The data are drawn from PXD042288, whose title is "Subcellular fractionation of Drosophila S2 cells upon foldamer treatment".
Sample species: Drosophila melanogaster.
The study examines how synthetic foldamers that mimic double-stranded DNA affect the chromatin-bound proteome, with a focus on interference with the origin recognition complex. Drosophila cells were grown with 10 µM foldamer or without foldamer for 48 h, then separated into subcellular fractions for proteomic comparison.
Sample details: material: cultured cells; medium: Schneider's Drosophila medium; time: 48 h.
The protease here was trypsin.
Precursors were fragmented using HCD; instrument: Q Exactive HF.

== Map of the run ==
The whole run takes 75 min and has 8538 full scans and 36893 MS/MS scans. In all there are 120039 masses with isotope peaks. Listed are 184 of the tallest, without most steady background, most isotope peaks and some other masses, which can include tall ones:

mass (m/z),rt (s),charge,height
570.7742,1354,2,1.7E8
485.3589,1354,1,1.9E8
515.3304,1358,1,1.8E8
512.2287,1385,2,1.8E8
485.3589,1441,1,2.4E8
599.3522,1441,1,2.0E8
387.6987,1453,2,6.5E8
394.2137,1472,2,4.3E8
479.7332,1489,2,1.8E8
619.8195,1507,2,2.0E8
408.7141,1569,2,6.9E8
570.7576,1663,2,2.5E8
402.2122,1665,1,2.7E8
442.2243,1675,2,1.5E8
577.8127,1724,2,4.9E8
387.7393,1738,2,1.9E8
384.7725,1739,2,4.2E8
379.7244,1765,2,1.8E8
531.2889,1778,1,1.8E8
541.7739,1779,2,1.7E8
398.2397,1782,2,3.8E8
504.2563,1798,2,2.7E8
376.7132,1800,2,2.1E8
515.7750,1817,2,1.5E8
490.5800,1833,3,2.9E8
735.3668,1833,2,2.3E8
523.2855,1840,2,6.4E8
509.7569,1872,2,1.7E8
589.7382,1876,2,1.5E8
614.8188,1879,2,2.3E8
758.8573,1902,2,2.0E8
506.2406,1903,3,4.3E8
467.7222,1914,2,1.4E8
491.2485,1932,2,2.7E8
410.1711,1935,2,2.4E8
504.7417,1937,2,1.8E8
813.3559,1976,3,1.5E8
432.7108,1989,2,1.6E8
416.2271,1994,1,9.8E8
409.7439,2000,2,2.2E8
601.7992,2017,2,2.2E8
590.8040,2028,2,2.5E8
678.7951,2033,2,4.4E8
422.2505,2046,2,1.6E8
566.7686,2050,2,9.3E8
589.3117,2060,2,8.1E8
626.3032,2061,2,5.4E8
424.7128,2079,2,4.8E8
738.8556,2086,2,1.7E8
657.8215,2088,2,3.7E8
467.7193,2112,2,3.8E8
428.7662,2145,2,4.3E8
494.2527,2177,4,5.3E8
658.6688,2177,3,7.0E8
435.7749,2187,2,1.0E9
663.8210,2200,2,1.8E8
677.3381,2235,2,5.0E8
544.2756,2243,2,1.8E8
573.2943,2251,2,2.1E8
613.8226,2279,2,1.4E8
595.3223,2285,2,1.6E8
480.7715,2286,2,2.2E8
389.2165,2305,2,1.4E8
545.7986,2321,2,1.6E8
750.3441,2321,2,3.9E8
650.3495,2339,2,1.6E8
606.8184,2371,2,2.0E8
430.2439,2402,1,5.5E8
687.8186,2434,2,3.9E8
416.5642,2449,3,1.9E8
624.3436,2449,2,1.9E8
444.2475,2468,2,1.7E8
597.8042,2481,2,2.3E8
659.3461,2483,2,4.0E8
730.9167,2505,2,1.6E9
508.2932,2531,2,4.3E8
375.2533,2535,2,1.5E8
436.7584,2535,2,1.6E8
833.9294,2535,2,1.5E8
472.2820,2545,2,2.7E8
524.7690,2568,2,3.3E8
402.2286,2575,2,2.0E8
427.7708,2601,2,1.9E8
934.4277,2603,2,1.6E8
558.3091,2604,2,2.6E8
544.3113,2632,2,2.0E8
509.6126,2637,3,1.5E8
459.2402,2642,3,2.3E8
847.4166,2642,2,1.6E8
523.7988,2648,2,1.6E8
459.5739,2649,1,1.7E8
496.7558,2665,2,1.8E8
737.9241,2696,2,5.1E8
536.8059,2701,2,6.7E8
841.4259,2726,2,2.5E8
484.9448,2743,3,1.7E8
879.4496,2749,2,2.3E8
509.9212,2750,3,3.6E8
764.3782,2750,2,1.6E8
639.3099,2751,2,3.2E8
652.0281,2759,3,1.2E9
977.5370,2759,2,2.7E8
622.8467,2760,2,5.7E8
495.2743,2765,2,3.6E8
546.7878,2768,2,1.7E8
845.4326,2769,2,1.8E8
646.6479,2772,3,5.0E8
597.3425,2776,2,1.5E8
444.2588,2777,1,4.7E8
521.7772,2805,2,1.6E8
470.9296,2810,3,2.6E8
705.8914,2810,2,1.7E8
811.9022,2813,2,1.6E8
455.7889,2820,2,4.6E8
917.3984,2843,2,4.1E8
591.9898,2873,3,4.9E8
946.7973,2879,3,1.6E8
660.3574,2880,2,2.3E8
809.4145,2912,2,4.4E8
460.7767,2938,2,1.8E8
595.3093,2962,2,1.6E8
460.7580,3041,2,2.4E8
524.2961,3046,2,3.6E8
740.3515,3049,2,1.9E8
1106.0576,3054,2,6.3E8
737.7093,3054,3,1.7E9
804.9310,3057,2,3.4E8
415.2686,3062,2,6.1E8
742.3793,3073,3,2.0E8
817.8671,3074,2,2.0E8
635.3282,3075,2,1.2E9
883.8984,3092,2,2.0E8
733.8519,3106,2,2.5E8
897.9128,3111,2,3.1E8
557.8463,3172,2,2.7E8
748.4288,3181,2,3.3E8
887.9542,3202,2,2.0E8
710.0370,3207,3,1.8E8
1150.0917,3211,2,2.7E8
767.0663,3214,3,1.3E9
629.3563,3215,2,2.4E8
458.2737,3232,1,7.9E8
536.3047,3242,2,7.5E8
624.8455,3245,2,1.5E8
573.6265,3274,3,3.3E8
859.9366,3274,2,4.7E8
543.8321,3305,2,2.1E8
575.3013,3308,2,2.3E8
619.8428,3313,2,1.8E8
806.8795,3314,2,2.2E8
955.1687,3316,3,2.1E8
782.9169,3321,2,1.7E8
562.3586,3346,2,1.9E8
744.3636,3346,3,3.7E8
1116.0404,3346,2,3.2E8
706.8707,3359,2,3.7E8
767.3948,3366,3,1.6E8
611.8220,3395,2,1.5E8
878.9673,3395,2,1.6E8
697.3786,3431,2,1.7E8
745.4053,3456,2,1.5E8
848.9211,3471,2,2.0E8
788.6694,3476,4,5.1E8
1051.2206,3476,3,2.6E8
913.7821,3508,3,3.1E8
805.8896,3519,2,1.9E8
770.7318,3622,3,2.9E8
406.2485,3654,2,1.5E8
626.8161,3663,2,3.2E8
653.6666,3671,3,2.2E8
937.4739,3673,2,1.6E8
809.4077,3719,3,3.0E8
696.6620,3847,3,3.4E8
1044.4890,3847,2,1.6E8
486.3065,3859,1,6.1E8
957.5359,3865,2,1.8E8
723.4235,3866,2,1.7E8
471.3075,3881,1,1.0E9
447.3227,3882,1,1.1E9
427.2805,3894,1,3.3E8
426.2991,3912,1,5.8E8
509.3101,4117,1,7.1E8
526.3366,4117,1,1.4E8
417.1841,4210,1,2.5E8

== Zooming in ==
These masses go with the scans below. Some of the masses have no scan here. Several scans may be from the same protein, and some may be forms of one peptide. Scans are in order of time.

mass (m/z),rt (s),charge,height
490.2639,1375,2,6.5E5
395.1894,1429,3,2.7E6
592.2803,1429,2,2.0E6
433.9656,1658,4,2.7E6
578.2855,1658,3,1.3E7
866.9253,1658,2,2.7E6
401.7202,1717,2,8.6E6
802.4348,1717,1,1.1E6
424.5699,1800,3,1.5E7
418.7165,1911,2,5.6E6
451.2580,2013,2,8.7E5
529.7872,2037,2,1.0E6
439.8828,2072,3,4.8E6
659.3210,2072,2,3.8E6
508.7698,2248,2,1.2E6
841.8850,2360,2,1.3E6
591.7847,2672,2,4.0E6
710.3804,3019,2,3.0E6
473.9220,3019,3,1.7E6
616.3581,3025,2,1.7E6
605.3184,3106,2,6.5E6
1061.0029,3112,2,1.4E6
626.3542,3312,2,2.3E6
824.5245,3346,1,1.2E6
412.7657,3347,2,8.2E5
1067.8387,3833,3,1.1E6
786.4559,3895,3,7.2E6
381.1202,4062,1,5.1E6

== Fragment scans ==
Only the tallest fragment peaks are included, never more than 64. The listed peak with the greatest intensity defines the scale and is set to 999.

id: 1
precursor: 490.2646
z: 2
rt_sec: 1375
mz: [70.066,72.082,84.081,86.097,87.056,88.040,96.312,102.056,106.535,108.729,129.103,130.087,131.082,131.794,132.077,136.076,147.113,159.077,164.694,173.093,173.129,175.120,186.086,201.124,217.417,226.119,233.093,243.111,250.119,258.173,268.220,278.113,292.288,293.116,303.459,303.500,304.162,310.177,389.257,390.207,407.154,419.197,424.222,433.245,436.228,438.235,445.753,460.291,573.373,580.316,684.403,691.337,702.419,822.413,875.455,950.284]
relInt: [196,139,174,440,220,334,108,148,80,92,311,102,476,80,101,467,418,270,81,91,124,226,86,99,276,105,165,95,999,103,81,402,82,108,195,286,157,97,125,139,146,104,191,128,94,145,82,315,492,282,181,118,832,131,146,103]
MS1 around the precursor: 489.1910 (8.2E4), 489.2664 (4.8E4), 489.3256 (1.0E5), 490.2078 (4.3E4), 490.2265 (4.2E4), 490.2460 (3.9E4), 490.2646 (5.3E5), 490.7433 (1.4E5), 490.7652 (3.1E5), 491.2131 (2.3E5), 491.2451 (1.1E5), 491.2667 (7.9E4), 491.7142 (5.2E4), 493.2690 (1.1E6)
Possible sequences: {"NYELANKK": 0.99}
Source protein: Proteasome subunit beta (Prosbeta2, O17312)
Assignments:
84.081	imm K-NH3
86.097	imm L/I
87.056	a1
102.056	imm E
129.103	y1-H2O
130.087	y1-NH3
136.076	imm Y
147.113	y1
186.086	AN internal
250.119	a2
278.113	b2
293.116	YE internal
389.257	y3
407.154	b3
433.245	y7++
460.291	y4
573.373	y5
684.403	y6-H2O
702.419	y6

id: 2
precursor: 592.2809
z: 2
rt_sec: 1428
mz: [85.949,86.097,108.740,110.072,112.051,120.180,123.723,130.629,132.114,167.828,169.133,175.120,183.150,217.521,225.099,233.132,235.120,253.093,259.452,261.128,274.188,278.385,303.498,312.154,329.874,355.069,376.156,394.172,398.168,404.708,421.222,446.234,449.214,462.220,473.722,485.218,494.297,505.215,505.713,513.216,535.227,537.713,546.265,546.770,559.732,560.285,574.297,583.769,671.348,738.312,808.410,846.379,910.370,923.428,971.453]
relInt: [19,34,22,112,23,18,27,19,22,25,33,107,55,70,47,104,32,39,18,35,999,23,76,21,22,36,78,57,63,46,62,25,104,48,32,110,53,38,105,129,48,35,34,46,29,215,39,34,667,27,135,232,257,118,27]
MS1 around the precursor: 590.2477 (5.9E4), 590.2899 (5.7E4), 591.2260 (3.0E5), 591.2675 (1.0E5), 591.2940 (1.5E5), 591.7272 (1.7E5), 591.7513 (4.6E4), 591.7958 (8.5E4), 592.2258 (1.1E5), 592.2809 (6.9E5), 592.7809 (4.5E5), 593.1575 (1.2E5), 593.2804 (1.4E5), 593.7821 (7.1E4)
Possible sequences: {"M[Oxidation]IDHPQGDVR": 0.99}
Source protein: FI03275p (CG32164-RA, B5RIL6)
Assignments:
86.097	imm L/I
110.072	imm H
175.120	y1
225.099	DH-CO internal
233.132	a2
235.120	HP internal
253.093	DH internal
261.128	b2
274.188	y2
312.154	b3-CH4SO
376.156	b3
398.168	PQGD internal
404.708	y7++
446.234	y4
449.214	b4-CH4SO
462.220	y8++
485.218	a4
505.215	b9++
513.216	b4
546.265	b5-CH4SO
560.285	p-CH4SO++
574.297	y5
583.769	p-NH3++
671.348	y6
738.312	b6
808.410	y7
846.379	b8-CH4SO
910.370	b8
923.428	y8

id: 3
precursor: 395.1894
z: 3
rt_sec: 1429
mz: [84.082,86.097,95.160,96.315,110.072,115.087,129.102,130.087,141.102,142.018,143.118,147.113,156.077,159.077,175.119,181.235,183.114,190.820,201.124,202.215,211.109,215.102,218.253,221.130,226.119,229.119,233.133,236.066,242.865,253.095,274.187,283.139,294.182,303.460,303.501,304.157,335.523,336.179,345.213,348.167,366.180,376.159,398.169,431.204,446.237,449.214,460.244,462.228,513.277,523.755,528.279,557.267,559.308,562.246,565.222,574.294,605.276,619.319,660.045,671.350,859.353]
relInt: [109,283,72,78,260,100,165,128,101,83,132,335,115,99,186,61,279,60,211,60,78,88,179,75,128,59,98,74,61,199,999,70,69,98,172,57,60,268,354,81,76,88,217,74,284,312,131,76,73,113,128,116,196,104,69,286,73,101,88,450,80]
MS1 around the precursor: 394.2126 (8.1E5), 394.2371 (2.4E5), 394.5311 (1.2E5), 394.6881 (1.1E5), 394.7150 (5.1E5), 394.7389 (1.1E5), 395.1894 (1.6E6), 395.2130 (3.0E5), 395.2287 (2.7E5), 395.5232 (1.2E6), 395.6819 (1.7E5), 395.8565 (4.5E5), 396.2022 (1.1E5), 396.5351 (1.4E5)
Same neutral mass as scan 2, in a different charge state and at about the same time. The peaks in common include that scan's b3, y1, y2, y4, y5, y6 and y8++.
Possible sequences: {"M[Oxidation]IDHPQGDVR": 0.99}
Source protein: FI03275p (CG32164-RA, B5RIL6)
Assignments:
86.097	imm L/I
110.072	imm H
175.119	y1
233.133	a2
274.187	y2
283.139	PQG internal
336.179	y6++
366.180	IDH internal
376.159	b3
398.169	b7++
446.237	y4
449.214	b4-CH4SO
462.228	y8++
557.267	y5-NH3
574.294	y5
671.350	y6

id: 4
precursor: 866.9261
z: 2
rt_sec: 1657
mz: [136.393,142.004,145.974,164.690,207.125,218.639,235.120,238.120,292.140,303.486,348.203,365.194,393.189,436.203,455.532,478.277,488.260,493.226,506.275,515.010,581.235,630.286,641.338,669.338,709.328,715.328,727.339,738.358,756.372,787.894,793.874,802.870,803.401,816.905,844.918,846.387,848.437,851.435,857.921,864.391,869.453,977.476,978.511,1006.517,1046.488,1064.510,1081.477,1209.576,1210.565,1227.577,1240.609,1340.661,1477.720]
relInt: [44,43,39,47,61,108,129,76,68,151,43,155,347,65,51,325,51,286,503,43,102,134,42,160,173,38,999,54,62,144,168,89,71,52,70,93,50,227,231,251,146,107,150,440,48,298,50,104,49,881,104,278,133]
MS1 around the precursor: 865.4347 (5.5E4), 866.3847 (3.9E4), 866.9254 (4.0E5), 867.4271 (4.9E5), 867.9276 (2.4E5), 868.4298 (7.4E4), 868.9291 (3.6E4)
Possible sequences: {"TGPHIYSIHPHGSSDK": 0.99}
Source protein: Proteasome subunit beta (Prosbeta2, O17312)
Assignments:
207.125	PH-CO internal
235.120	PH internal
238.120	b3-H2O
292.140	GPH internal
348.203	PHI internal
365.194	a4
393.189	b4
436.203	y4
478.277	a5
488.260	b5-H2O
493.226	y5
506.275	b5
581.235	PHGSSD internal
630.286	y6
641.338	a6
669.338	b6
709.328	y7-H2O
727.339	y7
738.358	b7-H2O
756.372	b7
787.894	y14++
793.874	b15++
846.387	y8-H2O
851.435	b8-H2O
857.921	p-H2O++
864.391	y8
869.453	b8
977.476	y9
978.511	a9
1006.517	b9
1046.488	y10-H2O
1064.510	y10
1209.576	y11-H2O
1210.565	y11-NH3
1227.577	y11
1240.609	b11
1340.661	y12
1477.720	y13

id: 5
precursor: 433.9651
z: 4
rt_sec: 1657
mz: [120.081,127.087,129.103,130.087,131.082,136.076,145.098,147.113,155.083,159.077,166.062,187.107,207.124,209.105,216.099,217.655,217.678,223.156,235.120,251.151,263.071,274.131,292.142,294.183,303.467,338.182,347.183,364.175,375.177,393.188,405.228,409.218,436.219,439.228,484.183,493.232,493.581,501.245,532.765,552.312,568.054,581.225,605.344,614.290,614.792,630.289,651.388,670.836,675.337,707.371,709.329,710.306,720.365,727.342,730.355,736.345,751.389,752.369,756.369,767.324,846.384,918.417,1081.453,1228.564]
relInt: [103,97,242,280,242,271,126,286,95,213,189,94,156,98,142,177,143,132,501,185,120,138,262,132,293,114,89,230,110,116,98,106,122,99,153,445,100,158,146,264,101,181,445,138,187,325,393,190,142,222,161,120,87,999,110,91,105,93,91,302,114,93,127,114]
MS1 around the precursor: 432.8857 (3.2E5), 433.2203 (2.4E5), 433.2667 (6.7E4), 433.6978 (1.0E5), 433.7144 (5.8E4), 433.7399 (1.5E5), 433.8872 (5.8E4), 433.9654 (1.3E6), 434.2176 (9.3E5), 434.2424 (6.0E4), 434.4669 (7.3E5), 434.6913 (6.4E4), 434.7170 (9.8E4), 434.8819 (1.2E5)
Same neutral mass as scan 4, at another charge and at about the same time. Shared peaks include that scan's b4, b7, y5, y6 and y7.
Possible sequences: {"TGPHIYSIHPHGSSDK": 0.99}
Source protein: Proteasome subunit beta (Prosbeta2, O17312)
Assignments:
129.103	y1-H2O
130.087	y1-NH3
131.082	a2
136.076	imm Y
147.113	y1
159.077	b2
292.142	GPH internal
338.182	SIH internal
364.175	y7++
375.177	b4-H2O
393.188	b4
405.228	GPHI internal
493.232	y5
501.245	HIYS internal
532.765	y10++
614.290	y11++
614.792	y11++ M+1
630.289	y6
670.836	y12++
709.329	y7-H2O
710.306	y7-NH3
727.342	y7
730.355	y13-H2O++
736.345	b14++
756.369	b7
846.384	y8-H2O

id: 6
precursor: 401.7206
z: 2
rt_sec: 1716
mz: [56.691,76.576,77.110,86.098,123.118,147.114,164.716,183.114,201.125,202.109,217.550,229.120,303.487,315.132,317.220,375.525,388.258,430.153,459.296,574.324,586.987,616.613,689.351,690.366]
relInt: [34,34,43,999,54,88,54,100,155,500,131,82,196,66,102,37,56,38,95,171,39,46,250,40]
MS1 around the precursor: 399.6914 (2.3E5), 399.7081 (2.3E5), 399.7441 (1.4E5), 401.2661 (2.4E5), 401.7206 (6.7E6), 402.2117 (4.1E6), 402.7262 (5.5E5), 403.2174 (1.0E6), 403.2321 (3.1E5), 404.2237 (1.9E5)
Possible sequences: {"LDDAAGLK": 0.99}
Source protein: FI03275p (CG32164-RA, B5RIL6)
Assignments:
86.098	imm L/I
147.114	y1
201.125	a2
229.120	b2
315.132	DAAG internal
317.220	y3
388.258	y4
459.296	y5
574.324	y6
689.351	y7

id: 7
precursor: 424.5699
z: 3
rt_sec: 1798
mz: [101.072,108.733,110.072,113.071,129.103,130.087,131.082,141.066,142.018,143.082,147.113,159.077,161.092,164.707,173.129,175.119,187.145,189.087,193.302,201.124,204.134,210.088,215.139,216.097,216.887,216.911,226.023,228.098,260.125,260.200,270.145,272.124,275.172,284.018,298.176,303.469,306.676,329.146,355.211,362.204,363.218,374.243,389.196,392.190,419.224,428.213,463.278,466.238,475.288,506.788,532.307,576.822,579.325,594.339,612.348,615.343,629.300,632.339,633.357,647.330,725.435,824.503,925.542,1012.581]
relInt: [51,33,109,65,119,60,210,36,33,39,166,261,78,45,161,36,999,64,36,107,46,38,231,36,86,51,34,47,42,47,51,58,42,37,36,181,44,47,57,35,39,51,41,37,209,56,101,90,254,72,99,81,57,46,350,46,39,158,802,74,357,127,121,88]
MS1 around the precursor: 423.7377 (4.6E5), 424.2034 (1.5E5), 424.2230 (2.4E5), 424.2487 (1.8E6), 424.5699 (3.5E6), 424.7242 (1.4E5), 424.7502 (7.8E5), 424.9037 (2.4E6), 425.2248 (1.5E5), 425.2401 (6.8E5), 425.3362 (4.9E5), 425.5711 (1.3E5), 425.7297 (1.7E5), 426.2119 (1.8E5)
Possible sequences: {"TGTSTVLHTNIK": 0.99}
Source protein: Proteasome subunit beta (Prosbeta2, O17312)
Assignments:
110.072	imm H
129.103	y1-H2O
130.087	y1-NH3
131.082	a2
141.066	b2-H2O
147.113	y1
159.077	b2
260.125	b3
260.200	y2
306.676	y5++
329.146	b4-H2O
363.218	y6++
374.243	y3
463.278	y8++
466.238	LHTN internal
475.288	y4
506.788	y9++
576.822	y11-H2O++
594.339	y5-H2O
612.348	y5
725.435	y6
824.503	y7
925.542	y8
1012.581	y9

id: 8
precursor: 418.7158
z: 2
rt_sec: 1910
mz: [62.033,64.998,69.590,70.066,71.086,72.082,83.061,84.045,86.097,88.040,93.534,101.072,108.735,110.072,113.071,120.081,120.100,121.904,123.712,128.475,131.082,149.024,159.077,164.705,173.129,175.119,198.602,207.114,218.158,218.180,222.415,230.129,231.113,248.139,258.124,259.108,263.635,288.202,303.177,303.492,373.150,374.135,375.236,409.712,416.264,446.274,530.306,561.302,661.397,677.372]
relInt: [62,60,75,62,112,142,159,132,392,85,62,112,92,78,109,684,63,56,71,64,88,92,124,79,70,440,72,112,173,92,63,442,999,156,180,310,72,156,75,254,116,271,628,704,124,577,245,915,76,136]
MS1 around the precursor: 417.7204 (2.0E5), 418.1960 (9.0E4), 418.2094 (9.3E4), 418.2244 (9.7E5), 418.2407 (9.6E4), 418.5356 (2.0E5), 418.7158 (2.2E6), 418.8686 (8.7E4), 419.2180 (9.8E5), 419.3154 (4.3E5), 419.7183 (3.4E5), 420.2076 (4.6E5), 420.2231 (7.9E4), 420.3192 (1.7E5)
Possible sequences: {"QFDASIR": 0.99}
Source protein: FI03275p (CG32164-RA, B5RIL6)
Assignments:
84.045	imm Q-NH3
86.097	imm L/I
88.040	imm D
101.072	a1
120.081	imm F
131.082	AS-CO internal
159.077	AS internal
175.119	y1
248.139	a2
258.124	b2-H2O
259.108	b2-NH3
288.202	y2
373.150	b3-H2O
374.135	b3-NH3
375.236	y3
409.712	p-H2O++
446.274	y4
561.302	y5

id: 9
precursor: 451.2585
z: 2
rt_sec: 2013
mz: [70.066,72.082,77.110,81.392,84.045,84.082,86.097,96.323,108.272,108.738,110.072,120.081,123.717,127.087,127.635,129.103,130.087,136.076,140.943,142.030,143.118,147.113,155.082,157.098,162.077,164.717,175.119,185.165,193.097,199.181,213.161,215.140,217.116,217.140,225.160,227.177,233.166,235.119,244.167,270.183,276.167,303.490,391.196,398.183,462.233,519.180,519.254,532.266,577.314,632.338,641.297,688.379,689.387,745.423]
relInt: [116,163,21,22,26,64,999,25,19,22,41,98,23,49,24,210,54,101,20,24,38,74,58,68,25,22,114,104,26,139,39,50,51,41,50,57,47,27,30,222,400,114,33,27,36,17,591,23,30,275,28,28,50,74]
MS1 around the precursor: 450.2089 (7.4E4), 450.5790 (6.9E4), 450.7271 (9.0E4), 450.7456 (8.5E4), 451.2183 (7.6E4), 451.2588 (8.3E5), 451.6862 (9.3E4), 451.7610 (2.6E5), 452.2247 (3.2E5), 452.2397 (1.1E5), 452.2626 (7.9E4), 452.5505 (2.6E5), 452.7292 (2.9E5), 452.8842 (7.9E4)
Possible sequences: {"GVILGADTR": 0.99}
Source protein: Proteasome subunit beta (Prosbeta2, O17312)
Assignments:
72.082	imm V
86.097	imm L/I
129.103	a2
157.098	b2
175.119	y1
185.165	VI-CO internal
199.181	IL-CO internal
213.161	VI internal
227.177	IL internal
270.183	b3
276.167	y2
391.196	y3
462.233	y4
519.254	y5
632.338	y6
745.423	y7

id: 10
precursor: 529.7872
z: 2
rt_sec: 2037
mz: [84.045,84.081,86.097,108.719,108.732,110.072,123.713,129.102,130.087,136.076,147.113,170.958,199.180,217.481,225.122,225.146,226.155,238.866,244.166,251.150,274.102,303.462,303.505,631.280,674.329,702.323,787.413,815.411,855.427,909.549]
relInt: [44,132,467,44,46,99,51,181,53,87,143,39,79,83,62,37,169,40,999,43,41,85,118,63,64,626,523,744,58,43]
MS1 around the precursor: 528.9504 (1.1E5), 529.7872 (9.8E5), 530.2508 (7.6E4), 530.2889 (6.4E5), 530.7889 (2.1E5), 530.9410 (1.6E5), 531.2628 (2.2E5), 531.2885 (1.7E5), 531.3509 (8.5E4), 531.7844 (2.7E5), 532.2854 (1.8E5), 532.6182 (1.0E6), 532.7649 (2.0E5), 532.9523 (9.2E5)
Possible sequences: {"RAC[+58.0055]EIAIPK": 0.90}
Source protein: FI03275p (CG32164-RA, B5RIL6)
Assignments:
84.045	imm E-H2O
84.081	imm K-NH3
86.097	imm L/I
129.102	y1-H2O
130.087	y1-NH3
147.113	y1
226.155	y2-H2O
244.166	y2
674.329	a6
702.323	b6
787.413	a7
815.411	b7

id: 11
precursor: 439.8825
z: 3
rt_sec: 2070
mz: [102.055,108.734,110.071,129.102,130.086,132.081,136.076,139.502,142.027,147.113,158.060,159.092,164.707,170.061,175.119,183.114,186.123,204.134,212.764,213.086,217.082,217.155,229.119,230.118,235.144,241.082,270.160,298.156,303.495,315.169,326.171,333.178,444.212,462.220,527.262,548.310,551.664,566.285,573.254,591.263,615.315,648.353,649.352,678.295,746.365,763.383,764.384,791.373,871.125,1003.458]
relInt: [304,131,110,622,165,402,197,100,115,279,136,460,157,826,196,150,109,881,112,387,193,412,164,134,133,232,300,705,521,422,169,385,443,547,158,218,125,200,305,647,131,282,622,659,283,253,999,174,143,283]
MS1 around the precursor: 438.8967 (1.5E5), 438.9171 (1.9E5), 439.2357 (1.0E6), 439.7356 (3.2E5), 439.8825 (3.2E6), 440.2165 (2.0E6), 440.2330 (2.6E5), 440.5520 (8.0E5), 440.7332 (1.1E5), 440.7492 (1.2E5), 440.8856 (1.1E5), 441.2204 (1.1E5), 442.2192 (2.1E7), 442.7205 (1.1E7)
Possible sequences: {"WKPDLSEEEGK": 0.99}
Source protein: Proteasome subunit beta (Prosbeta2, O17312)
Assignments:
102.055	imm E
129.102	y1-H2O
130.086	y1-NH3
147.113	y1
159.092	imm W
186.123	y2-H2O
204.134	y2
213.086	PD internal
217.082	SE internal
229.119	DL internal
298.156	b2-NH3
315.169	y3-H2O
326.171	PDL internal
333.178	y3
444.212	y4-H2O
462.220	y4
527.262	b4
566.285	y10++
573.254	y5-H2O
591.263	y5
678.295	y6
791.373	y7
1003.458	y9

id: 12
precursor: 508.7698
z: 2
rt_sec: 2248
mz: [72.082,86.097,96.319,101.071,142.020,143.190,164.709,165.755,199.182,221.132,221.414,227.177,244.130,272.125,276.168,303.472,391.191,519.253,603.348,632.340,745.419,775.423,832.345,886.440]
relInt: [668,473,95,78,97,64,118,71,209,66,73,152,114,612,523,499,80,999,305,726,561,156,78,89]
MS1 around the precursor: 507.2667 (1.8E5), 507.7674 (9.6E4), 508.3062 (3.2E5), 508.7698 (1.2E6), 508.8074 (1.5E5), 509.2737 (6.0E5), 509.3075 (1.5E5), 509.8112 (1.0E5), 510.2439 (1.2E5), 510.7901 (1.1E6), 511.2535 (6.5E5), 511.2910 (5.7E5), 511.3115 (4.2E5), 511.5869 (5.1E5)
Compared with scan 9, this peptide measures about 115.02 Da heavier. Recurring here: that scan's y2, y3, y5, y6 and y7. Shifted by that mass: scan 9's b2 to 272.125 (b3 here).
Possible sequences: {"DGVILGADTR": 0.90}
Source protein: Proteasome subunit beta (Prosbeta2, O17312)
Assignments:
72.082	imm V
86.097	imm L/I
199.182	IL-CO internal
227.177	IL internal
244.130	a3
272.125	b3
276.168	y2
391.191	y3
519.253	y5
632.340	y6
745.419	y7

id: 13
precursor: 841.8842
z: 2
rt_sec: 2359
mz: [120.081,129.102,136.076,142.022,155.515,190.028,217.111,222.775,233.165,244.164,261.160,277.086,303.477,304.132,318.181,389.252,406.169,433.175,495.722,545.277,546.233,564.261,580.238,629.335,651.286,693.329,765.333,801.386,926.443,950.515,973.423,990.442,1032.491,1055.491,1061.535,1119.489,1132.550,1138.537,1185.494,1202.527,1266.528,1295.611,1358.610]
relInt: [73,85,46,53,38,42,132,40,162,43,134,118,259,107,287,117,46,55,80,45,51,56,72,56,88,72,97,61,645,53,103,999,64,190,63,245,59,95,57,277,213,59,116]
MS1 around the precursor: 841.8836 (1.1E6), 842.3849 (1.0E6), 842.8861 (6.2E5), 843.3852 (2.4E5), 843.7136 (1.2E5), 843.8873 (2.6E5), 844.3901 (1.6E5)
Possible sequences: {"LFGVM[Oxidation]EPQNSNQM[Oxidation]R": 0.99}
Source protein: FI03275p (CG32164-RA, B5RIL6)
Assignments:
120.081	imm F
233.165	a2
261.160	b2
277.086	M[Oxidation]E internal
304.132	GVM[Oxidation] internal
318.181	b3
433.175	GVM[Oxidation]E internal
495.722	y8++
564.261	y4
629.335	b6-CH4SO
651.286	y5
693.329	b6
765.333	y6
926.443	y8-CH4SO
973.423	y8-NH3
990.442	y8
1032.491	b9
1055.491	y9-CH4SO
1119.489	y9
1202.527	y10-CH4SO
1266.528	y10
1358.610	y12-CH4SO

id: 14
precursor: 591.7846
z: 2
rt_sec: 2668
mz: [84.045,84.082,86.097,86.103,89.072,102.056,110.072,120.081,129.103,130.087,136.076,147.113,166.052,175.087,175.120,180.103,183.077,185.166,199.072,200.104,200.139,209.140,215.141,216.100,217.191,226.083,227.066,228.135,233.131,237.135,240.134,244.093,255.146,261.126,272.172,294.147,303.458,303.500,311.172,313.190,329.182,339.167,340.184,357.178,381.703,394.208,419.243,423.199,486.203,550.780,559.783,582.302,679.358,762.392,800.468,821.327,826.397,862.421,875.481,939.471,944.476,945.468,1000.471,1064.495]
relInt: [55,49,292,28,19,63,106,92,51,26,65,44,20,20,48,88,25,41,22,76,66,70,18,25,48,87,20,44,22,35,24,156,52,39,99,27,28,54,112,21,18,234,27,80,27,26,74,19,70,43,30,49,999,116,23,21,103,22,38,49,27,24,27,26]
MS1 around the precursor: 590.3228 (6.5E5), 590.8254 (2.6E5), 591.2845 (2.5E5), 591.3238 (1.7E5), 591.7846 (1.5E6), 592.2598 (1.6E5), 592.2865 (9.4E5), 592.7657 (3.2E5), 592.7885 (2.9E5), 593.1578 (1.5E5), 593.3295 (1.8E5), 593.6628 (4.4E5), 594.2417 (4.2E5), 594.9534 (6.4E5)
Possible sequences: {"ENLM[Oxidation]PYFPR": 0.99}
Source protein: FI03275p (CG32164-RA, B5RIL6)
Assignments:
84.045	imm E-H2O
86.097	imm L/I
102.056	a1
120.081	imm F
136.076	imm Y
175.120	y1
200.139	NL-CO internal
216.100	a2
226.083	b2-H2O
227.066	b2-NH3
228.135	NL internal
233.131	LM[Oxidation]-CO internal
244.093	b2
255.146	y2-NH3
261.126	LM[Oxidation] internal
272.172	y2
329.182	a3
339.167	b3-H2O
340.184	y5++
357.178	b3
419.243	y3
486.203	b4-H2O
559.783	p-CH4SO++
582.302	y4
679.358	y5
762.392	y6-CH4SO
826.397	y6
875.481	y7-CH4SO
939.471	y7

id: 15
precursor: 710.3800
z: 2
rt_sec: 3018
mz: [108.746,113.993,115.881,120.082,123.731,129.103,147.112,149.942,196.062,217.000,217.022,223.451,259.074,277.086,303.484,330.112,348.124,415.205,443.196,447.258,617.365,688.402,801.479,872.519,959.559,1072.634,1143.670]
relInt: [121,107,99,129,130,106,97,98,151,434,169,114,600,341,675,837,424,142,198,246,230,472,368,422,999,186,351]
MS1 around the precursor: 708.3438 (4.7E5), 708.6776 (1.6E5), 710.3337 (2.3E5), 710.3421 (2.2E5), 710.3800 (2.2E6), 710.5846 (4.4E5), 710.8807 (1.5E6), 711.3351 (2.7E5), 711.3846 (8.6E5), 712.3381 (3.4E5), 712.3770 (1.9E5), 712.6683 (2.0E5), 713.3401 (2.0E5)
Possible sequences: {"EM[Oxidation]ALSAIAAVSAAAK": 0.99}
Source protein: FI03275p (CG32164-RA, B5RIL6)
Assignments:
129.103	y1-H2O
147.112	y1
259.074	b2-H2O
277.086	b2
330.112	b3-H2O
348.124	b3
443.196	b4-H2O
447.258	y5
617.365	y7
688.402	y8
801.479	y9
872.519	y10
959.559	y11
1072.634	y12
1143.670	y13

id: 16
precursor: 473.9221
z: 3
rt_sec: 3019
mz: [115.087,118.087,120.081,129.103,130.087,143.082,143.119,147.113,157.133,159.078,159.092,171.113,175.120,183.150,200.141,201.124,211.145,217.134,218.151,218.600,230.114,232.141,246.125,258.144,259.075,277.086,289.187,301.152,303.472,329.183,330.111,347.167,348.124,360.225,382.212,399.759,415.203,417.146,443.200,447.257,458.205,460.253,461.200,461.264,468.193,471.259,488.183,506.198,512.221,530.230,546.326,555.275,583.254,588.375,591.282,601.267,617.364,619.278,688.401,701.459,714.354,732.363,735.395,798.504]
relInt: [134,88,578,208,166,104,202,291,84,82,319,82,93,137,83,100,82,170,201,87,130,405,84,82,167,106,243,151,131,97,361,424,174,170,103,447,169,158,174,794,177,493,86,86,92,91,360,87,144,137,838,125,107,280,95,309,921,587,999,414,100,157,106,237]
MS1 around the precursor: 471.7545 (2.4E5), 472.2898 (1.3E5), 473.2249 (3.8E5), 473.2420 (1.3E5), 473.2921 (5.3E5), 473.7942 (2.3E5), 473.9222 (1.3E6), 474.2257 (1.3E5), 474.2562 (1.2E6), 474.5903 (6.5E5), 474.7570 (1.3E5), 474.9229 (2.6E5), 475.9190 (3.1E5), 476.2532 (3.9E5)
The same neutral mass as scan 15, in a different charge state and at about the same time. Recurring here: that scan's b2, b3, y1, y5, y7 and y8.
Possible sequences: {"EM[Oxidation]ALSAIAAVSAAAK": 0.99}
Source protein: FI03275p (CG32164-RA, B5RIL6)
Assignments:
115.087	AA-CO internal
129.103	y1-H2O
130.087	y1-NH3
143.082	AA internal
143.119	AV-CO internal
147.113	y1
159.078	SA internal
171.113	AV internal
200.141	y2-H2O
201.124	y2-NH3
218.151	y2
230.114	SAA internal
258.144	AVS internal
259.075	b2-H2O
277.086	b2
289.187	y3
301.152	SAAA internal
329.183	AAVS internal
330.111	b3-H2O
348.124	b3
360.225	y4
443.200	b4-H2O
447.257	y5
530.230	b5-H2O
546.326	y6
555.275	b6-CH4SO
591.282	a6
601.267	b6-H2O
617.364	y7
619.278	b6
688.401	y8
714.354	b7-H2O
732.363	b7

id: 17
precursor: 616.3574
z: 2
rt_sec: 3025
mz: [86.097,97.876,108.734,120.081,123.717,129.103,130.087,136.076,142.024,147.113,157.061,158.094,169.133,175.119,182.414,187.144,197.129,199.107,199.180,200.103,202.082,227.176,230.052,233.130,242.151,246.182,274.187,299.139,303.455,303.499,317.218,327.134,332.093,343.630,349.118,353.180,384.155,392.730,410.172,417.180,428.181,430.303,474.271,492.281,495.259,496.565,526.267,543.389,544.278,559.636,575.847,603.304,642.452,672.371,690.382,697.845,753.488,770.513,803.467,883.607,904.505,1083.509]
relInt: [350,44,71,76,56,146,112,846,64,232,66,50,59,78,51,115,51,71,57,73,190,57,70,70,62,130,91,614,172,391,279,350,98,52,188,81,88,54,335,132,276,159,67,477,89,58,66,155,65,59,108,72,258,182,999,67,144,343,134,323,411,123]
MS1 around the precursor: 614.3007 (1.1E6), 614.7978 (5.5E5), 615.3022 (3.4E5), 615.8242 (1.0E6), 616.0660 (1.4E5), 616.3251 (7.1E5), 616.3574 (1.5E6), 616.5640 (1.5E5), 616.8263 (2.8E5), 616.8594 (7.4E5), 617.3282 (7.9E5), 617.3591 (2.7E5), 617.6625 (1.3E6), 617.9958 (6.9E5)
Possible sequences: {"SNM[Oxidation]LQVLIAVK": 0.99}
Source protein: FI03275p (CG32164-RA, B5RIL6)
Assignments:
86.097	imm L/I
129.103	y1-H2O
130.087	y1-NH3
147.113	y1
202.082	b2
246.182	y2
317.218	y3
332.093	b3-NH3
349.118	b3
430.303	y4
543.389	y5
642.452	y6
753.488	y7-NH3
770.513	y7
883.607	y8

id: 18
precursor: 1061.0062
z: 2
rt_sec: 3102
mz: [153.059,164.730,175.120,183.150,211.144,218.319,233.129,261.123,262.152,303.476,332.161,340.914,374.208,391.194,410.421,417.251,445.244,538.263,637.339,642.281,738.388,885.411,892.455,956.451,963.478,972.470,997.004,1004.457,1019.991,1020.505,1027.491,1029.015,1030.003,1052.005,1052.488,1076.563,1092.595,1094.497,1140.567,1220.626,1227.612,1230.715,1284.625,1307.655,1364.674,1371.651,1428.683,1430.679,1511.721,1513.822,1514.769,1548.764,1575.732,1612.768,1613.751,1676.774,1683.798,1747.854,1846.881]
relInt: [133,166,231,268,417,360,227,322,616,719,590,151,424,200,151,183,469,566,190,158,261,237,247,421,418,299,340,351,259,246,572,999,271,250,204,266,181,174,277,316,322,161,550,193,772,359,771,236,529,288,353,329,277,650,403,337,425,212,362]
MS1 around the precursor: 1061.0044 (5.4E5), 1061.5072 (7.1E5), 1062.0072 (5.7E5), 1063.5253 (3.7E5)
Possible sequences: {"LPYATM[Oxidation]GSGSLAAM[Oxidation]TVFESR": 0.99}
Source protein: Proteasome subunit beta (Prosbeta2, O17312)
Assignments:
175.120	y1
183.150	a2
211.144	b2
233.129	PY-CO internal
261.123	PY internal
262.152	y2
332.161	PYA internal
374.208	b3
391.194	y3
417.251	a4
445.244	b4
538.263	y4
637.339	y5
738.388	y6
885.411	y7
892.455	y8-CH4SO
956.451	y8
972.470	y19-CH4SO++
1004.457	y19++
1027.491	y9
1052.005	p-H2O++
1052.488	p-NH3++
1094.497	b11
1140.567	y10
1220.626	y12-CH4SO
1227.612	y11
1284.625	y12
1307.655	y13-CH4SO
1364.674	y14-CH4SO
1371.651	y13
1428.683	y14
1511.721	y15-CH4SO
1575.732	y15
1612.768	y16-CH4SO
1676.774	y16
1683.798	y17-CH4SO

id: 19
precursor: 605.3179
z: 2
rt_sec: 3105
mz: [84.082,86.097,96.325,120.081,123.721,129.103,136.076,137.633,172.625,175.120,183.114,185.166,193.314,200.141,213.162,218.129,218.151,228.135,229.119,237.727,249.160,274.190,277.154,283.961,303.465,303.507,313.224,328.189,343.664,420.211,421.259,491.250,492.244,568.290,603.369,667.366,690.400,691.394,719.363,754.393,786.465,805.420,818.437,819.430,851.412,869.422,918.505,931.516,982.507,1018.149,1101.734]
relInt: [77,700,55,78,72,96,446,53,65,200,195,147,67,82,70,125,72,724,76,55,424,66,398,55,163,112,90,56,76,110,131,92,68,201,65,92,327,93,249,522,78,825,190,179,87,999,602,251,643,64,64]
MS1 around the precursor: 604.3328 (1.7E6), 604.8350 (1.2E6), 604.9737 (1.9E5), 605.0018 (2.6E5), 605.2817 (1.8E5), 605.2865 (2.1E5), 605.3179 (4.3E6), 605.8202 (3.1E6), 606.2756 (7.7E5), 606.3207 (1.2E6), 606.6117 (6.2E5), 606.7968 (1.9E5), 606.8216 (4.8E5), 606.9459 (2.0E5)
Possible sequences: {"AGVLDSVM[Oxidation]FVR": 0.99}
Source protein: FI03275p (CG32164-RA, B5RIL6)
Assignments:
86.097	imm L/I
120.081	imm F
175.120	y1
185.166	VL-CO internal
200.141	a3
213.162	VL internal
228.135	b3
229.119	LD internal
274.190	y2
328.189	VLD internal
421.259	y3
568.290	y4
667.366	y5
690.400	y6-CH4SO
754.393	y6
805.420	y7-CH4SO
851.412	y7-H2O
869.422	y7
918.505	y8-CH4SO
982.507	y8

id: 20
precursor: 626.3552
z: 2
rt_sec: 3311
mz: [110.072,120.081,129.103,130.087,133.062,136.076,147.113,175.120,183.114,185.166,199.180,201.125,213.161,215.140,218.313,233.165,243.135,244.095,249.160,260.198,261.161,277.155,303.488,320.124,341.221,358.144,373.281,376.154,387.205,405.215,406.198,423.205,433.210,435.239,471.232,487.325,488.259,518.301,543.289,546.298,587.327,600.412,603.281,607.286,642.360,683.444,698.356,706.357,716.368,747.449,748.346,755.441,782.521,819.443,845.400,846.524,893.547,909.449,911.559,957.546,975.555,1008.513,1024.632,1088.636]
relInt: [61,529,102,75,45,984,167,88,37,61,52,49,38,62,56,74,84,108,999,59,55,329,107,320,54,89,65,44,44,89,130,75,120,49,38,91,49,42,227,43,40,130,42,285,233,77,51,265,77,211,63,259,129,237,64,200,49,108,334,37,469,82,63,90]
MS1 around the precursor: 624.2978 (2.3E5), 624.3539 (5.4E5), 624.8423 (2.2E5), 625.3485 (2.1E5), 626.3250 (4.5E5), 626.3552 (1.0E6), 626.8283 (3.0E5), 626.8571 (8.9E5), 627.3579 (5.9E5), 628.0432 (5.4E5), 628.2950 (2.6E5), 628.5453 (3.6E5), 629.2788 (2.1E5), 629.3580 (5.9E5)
Possible sequences: {"YLEVM[Oxidation]LNIIK": 0.99}
Source protein: FI03275p (CG32164-RA, B5RIL6)
Assignments:
129.103	y1-H2O
130.087	y1-NH3
136.076	imm Y
147.113	y1
215.140	LE-CO internal
243.135	LE internal
249.160	a2
260.198	y2
277.155	b2
341.221	LNI internal
358.144	EVM[Oxidation]-H2O internal
373.281	y3
376.154	EVM[Oxidation] internal
406.198	b3
487.325	y4
488.259	M[Oxidation]LNI internal
600.412	y5
683.444	y6-CH4SO
747.449	y6
782.521	y7-CH4SO
911.559	y8-CH4SO
957.546	y8-H2O
975.555	y8
1088.636	y9
Likely co-fragmented peptide: GDFILVGDLM[Oxidation]R/2 at m/z 626.32, with y1 175.120, b3 320.124, b4 433.210, y3 435.239, y5 607.286, y6 706.357, y7 819.443

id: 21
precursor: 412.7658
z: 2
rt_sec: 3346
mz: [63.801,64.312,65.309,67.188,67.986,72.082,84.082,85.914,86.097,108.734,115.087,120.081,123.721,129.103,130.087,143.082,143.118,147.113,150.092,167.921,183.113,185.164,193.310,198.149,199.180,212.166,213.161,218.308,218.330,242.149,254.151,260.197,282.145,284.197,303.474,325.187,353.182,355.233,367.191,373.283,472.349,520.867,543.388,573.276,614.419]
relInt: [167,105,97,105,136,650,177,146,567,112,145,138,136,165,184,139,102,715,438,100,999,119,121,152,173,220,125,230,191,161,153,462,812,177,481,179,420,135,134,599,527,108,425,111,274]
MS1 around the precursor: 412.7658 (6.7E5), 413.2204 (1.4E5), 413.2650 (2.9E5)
Possible sequences: {"[Gln->pyro-Glu]-QVAAVLLK": 0.99}
Source protein: FI03275p (CG32164-RA, B5RIL6)
Assignments:
72.082	imm V
84.082	imm K-NH3
86.097	imm L/I
115.087	AA-CO internal
129.103	y1-H2O
130.087	y1-NH3
143.082	AA internal
147.113	y1
183.113	a2
185.164	VL-CO internal
213.161	VL internal
242.149	VAA internal
254.151	a3
260.197	y2
282.145	b3
284.197	AVL internal
325.187	a4
353.182	b4
355.233	AAVL internal
373.283	y3
472.349	y4
543.388	y5
614.419	y6

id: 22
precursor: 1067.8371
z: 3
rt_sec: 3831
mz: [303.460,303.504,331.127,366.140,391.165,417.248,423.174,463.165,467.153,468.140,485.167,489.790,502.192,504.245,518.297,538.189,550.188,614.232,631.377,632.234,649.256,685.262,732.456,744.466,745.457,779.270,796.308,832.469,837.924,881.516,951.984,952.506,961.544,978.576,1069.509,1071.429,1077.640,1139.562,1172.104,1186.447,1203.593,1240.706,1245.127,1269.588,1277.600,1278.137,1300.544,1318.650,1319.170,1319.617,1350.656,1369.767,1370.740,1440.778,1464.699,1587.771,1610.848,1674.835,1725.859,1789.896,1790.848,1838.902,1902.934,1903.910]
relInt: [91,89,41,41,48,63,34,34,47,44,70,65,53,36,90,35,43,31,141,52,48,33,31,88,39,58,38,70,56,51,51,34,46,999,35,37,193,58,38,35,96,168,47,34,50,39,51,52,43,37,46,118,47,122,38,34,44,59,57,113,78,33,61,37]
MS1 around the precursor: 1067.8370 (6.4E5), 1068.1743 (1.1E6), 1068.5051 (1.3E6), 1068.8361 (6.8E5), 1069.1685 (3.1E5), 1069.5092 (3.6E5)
Possible sequences: {"GNSNEFM[Oxidation]GAFDIIDSM[Oxidation]AEYVPHLLTGNVK": 0.99}
Source protein: FI03275p (CG32164-RA, B5RIL6)
Assignments:
331.127	SNE internal
417.248	y4
485.167	b5-NH3
489.790	y9++
502.192	b5
518.297	y5
631.377	y6
632.234	b6-NH3
649.256	b6
744.466	y7
779.270	b7-NH3
796.308	b7
837.924	y15++
881.516	y8
951.984	y17++
961.544	y9-NH3
978.576	y9
1071.429	b10
1077.640	y10
1139.562	y20++
1186.447	b11
1203.593	y22++
1240.706	y11
1318.650	y24-CH4SO++
1350.656	y24++
1369.767	y12
1440.778	y13
1610.848	y15-CH4SO
1674.835	y15
1789.896	y16
1902.934	y17

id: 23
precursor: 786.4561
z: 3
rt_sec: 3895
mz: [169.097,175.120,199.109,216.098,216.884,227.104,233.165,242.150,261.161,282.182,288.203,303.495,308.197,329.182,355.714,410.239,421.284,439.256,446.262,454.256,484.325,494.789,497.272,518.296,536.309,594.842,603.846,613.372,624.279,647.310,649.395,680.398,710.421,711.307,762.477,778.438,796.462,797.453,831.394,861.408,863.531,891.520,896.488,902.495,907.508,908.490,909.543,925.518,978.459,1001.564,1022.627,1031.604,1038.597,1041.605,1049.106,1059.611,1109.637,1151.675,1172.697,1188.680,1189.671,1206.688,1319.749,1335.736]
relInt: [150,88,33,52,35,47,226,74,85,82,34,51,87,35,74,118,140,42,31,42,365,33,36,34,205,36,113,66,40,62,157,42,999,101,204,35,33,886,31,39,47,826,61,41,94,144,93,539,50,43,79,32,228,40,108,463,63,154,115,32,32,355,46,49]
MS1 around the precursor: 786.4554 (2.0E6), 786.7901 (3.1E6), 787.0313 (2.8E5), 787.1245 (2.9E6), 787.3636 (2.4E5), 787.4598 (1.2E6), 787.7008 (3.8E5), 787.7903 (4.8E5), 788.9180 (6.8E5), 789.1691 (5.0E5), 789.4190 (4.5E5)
Possible sequences: {"FIPPLLDLLEPALQSPEPVLR": 0.99}
Source protein: FI03275p (CG32164-RA, B5RIL6)
Assignments:
169.097	PA internal
175.120	y1
199.109	EP-CO internal
216.098	QS internal
227.104	EP internal
233.165	a2
242.150	LQ internal
261.161	b2
282.182	PAL internal
288.203	y2
308.197	IPP internal
329.182	LQS internal
355.714	y6++
410.239	PALQ internal
421.284	IPPL internal
439.256	PLLD internal
454.256	y8-H2O++
484.325	y4
497.272	PALQS internal
536.309	PPLLD internal
594.842	y11-H2O++
603.846	y11++
613.372	y5
649.395	PPLLDL internal
710.421	y6
796.462	b7
797.453	y7
907.508	y8-H2O
908.490	y8-NH3
909.543	b8
925.518	y8
1022.627	b9
1038.597	y9
1049.106	y19++
1109.637	y10
1151.675	b10
1188.680	y11-H2O
1189.671	y11-NH3
1206.688	y11
1335.736	y12

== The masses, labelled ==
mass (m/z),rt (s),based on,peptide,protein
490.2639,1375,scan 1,NYELANKK,Prosbeta2
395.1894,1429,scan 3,M[Oxidation]IDHPQGDVR,FI03275p (B5RIL6)
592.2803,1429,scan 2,M[Oxidation]IDHPQGDVR,FI03275p (B5RIL6)
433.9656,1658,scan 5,TGPHIYSIHPHGSSDK,Prosbeta2
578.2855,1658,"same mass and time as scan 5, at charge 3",TGPHIYSIHPHGSSDK,Prosbeta2
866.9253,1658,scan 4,TGPHIYSIHPHGSSDK,Prosbeta2
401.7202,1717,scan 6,LDDAAGLK,FI03275p (B5RIL6)
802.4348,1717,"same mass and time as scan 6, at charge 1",LDDAAGLK,FI03275p (B5RIL6)
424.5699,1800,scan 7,TGTSTVLHTNIK,Prosbeta2
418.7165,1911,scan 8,QFDASIR,FI03275p (B5RIL6)
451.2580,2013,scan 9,GVILGADTR,Prosbeta2
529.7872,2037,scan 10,RAC[+58.0055]EIAIPK,FI03275p (B5RIL6)
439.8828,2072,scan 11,WKPDLSEEEGK,Prosbeta2
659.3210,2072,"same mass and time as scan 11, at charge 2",WKPDLSEEEGK,Prosbeta2
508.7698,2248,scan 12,DGVILGADTR,Prosbeta2
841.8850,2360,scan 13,LFGVM[Oxidation]EPQNSNQM[Oxidation]R,FI03275p (B5RIL6)
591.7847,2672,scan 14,ENLM[Oxidation]PYFPR,FI03275p (B5RIL6)
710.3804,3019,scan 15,EM[Oxidation]ALSAIAAVSAAAK,FI03275p (B5RIL6)
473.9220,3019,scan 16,EM[Oxidation]ALSAIAAVSAAAK,FI03275p (B5RIL6)
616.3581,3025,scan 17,SNM[Oxidation]LQVLIAVK,FI03275p (B5RIL6)
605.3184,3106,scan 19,AGVLDSVM[Oxidation]FVR,FI03275p (B5RIL6)
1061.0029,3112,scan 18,LPYATM[Oxidation]GSGSLAAM[Oxidation]TVFESR,Prosbeta2
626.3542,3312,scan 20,YLEVM[Oxidation]LNIIK,FI03275p (B5RIL6)
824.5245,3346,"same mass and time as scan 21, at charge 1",[Gln->pyro-Glu]-QVAAVLLK,FI03275p (B5RIL6)
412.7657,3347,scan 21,[Gln->pyro-Glu]-QVAAVLLK,FI03275p (B5RIL6)
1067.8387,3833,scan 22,GNSNEFM[Oxidation]GAFDIIDSM[Oxidation]AEYVPHLLTGNVK,FI03275p (B5RIL6)
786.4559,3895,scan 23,FIPPLLDLLEPALQSPEPVLR,FI03275p (B5RIL6)
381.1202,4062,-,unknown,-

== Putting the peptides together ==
- Scans 1, 4, 5, 7, 9, 11, 12 and 18: 7 peptides of Proteasome subunit beta (Prosbeta2, O17312). These scans cover residues 49-58, 145-191, 227-234 and 245-256 of its 272 residues.
- Scans 2, 3, 6, 8, 10, 13, 14, 15, 16, 17, 19, 20, 21, 22 and 23: 13 peptides of FI03275p (CG32164-RA, B5RIL6). These scans cover residues 95-102, 124-134, 269-297, 311-317, 392-412, 434-454, 533-570, 752-761 and 778-794 of its 1120 residues.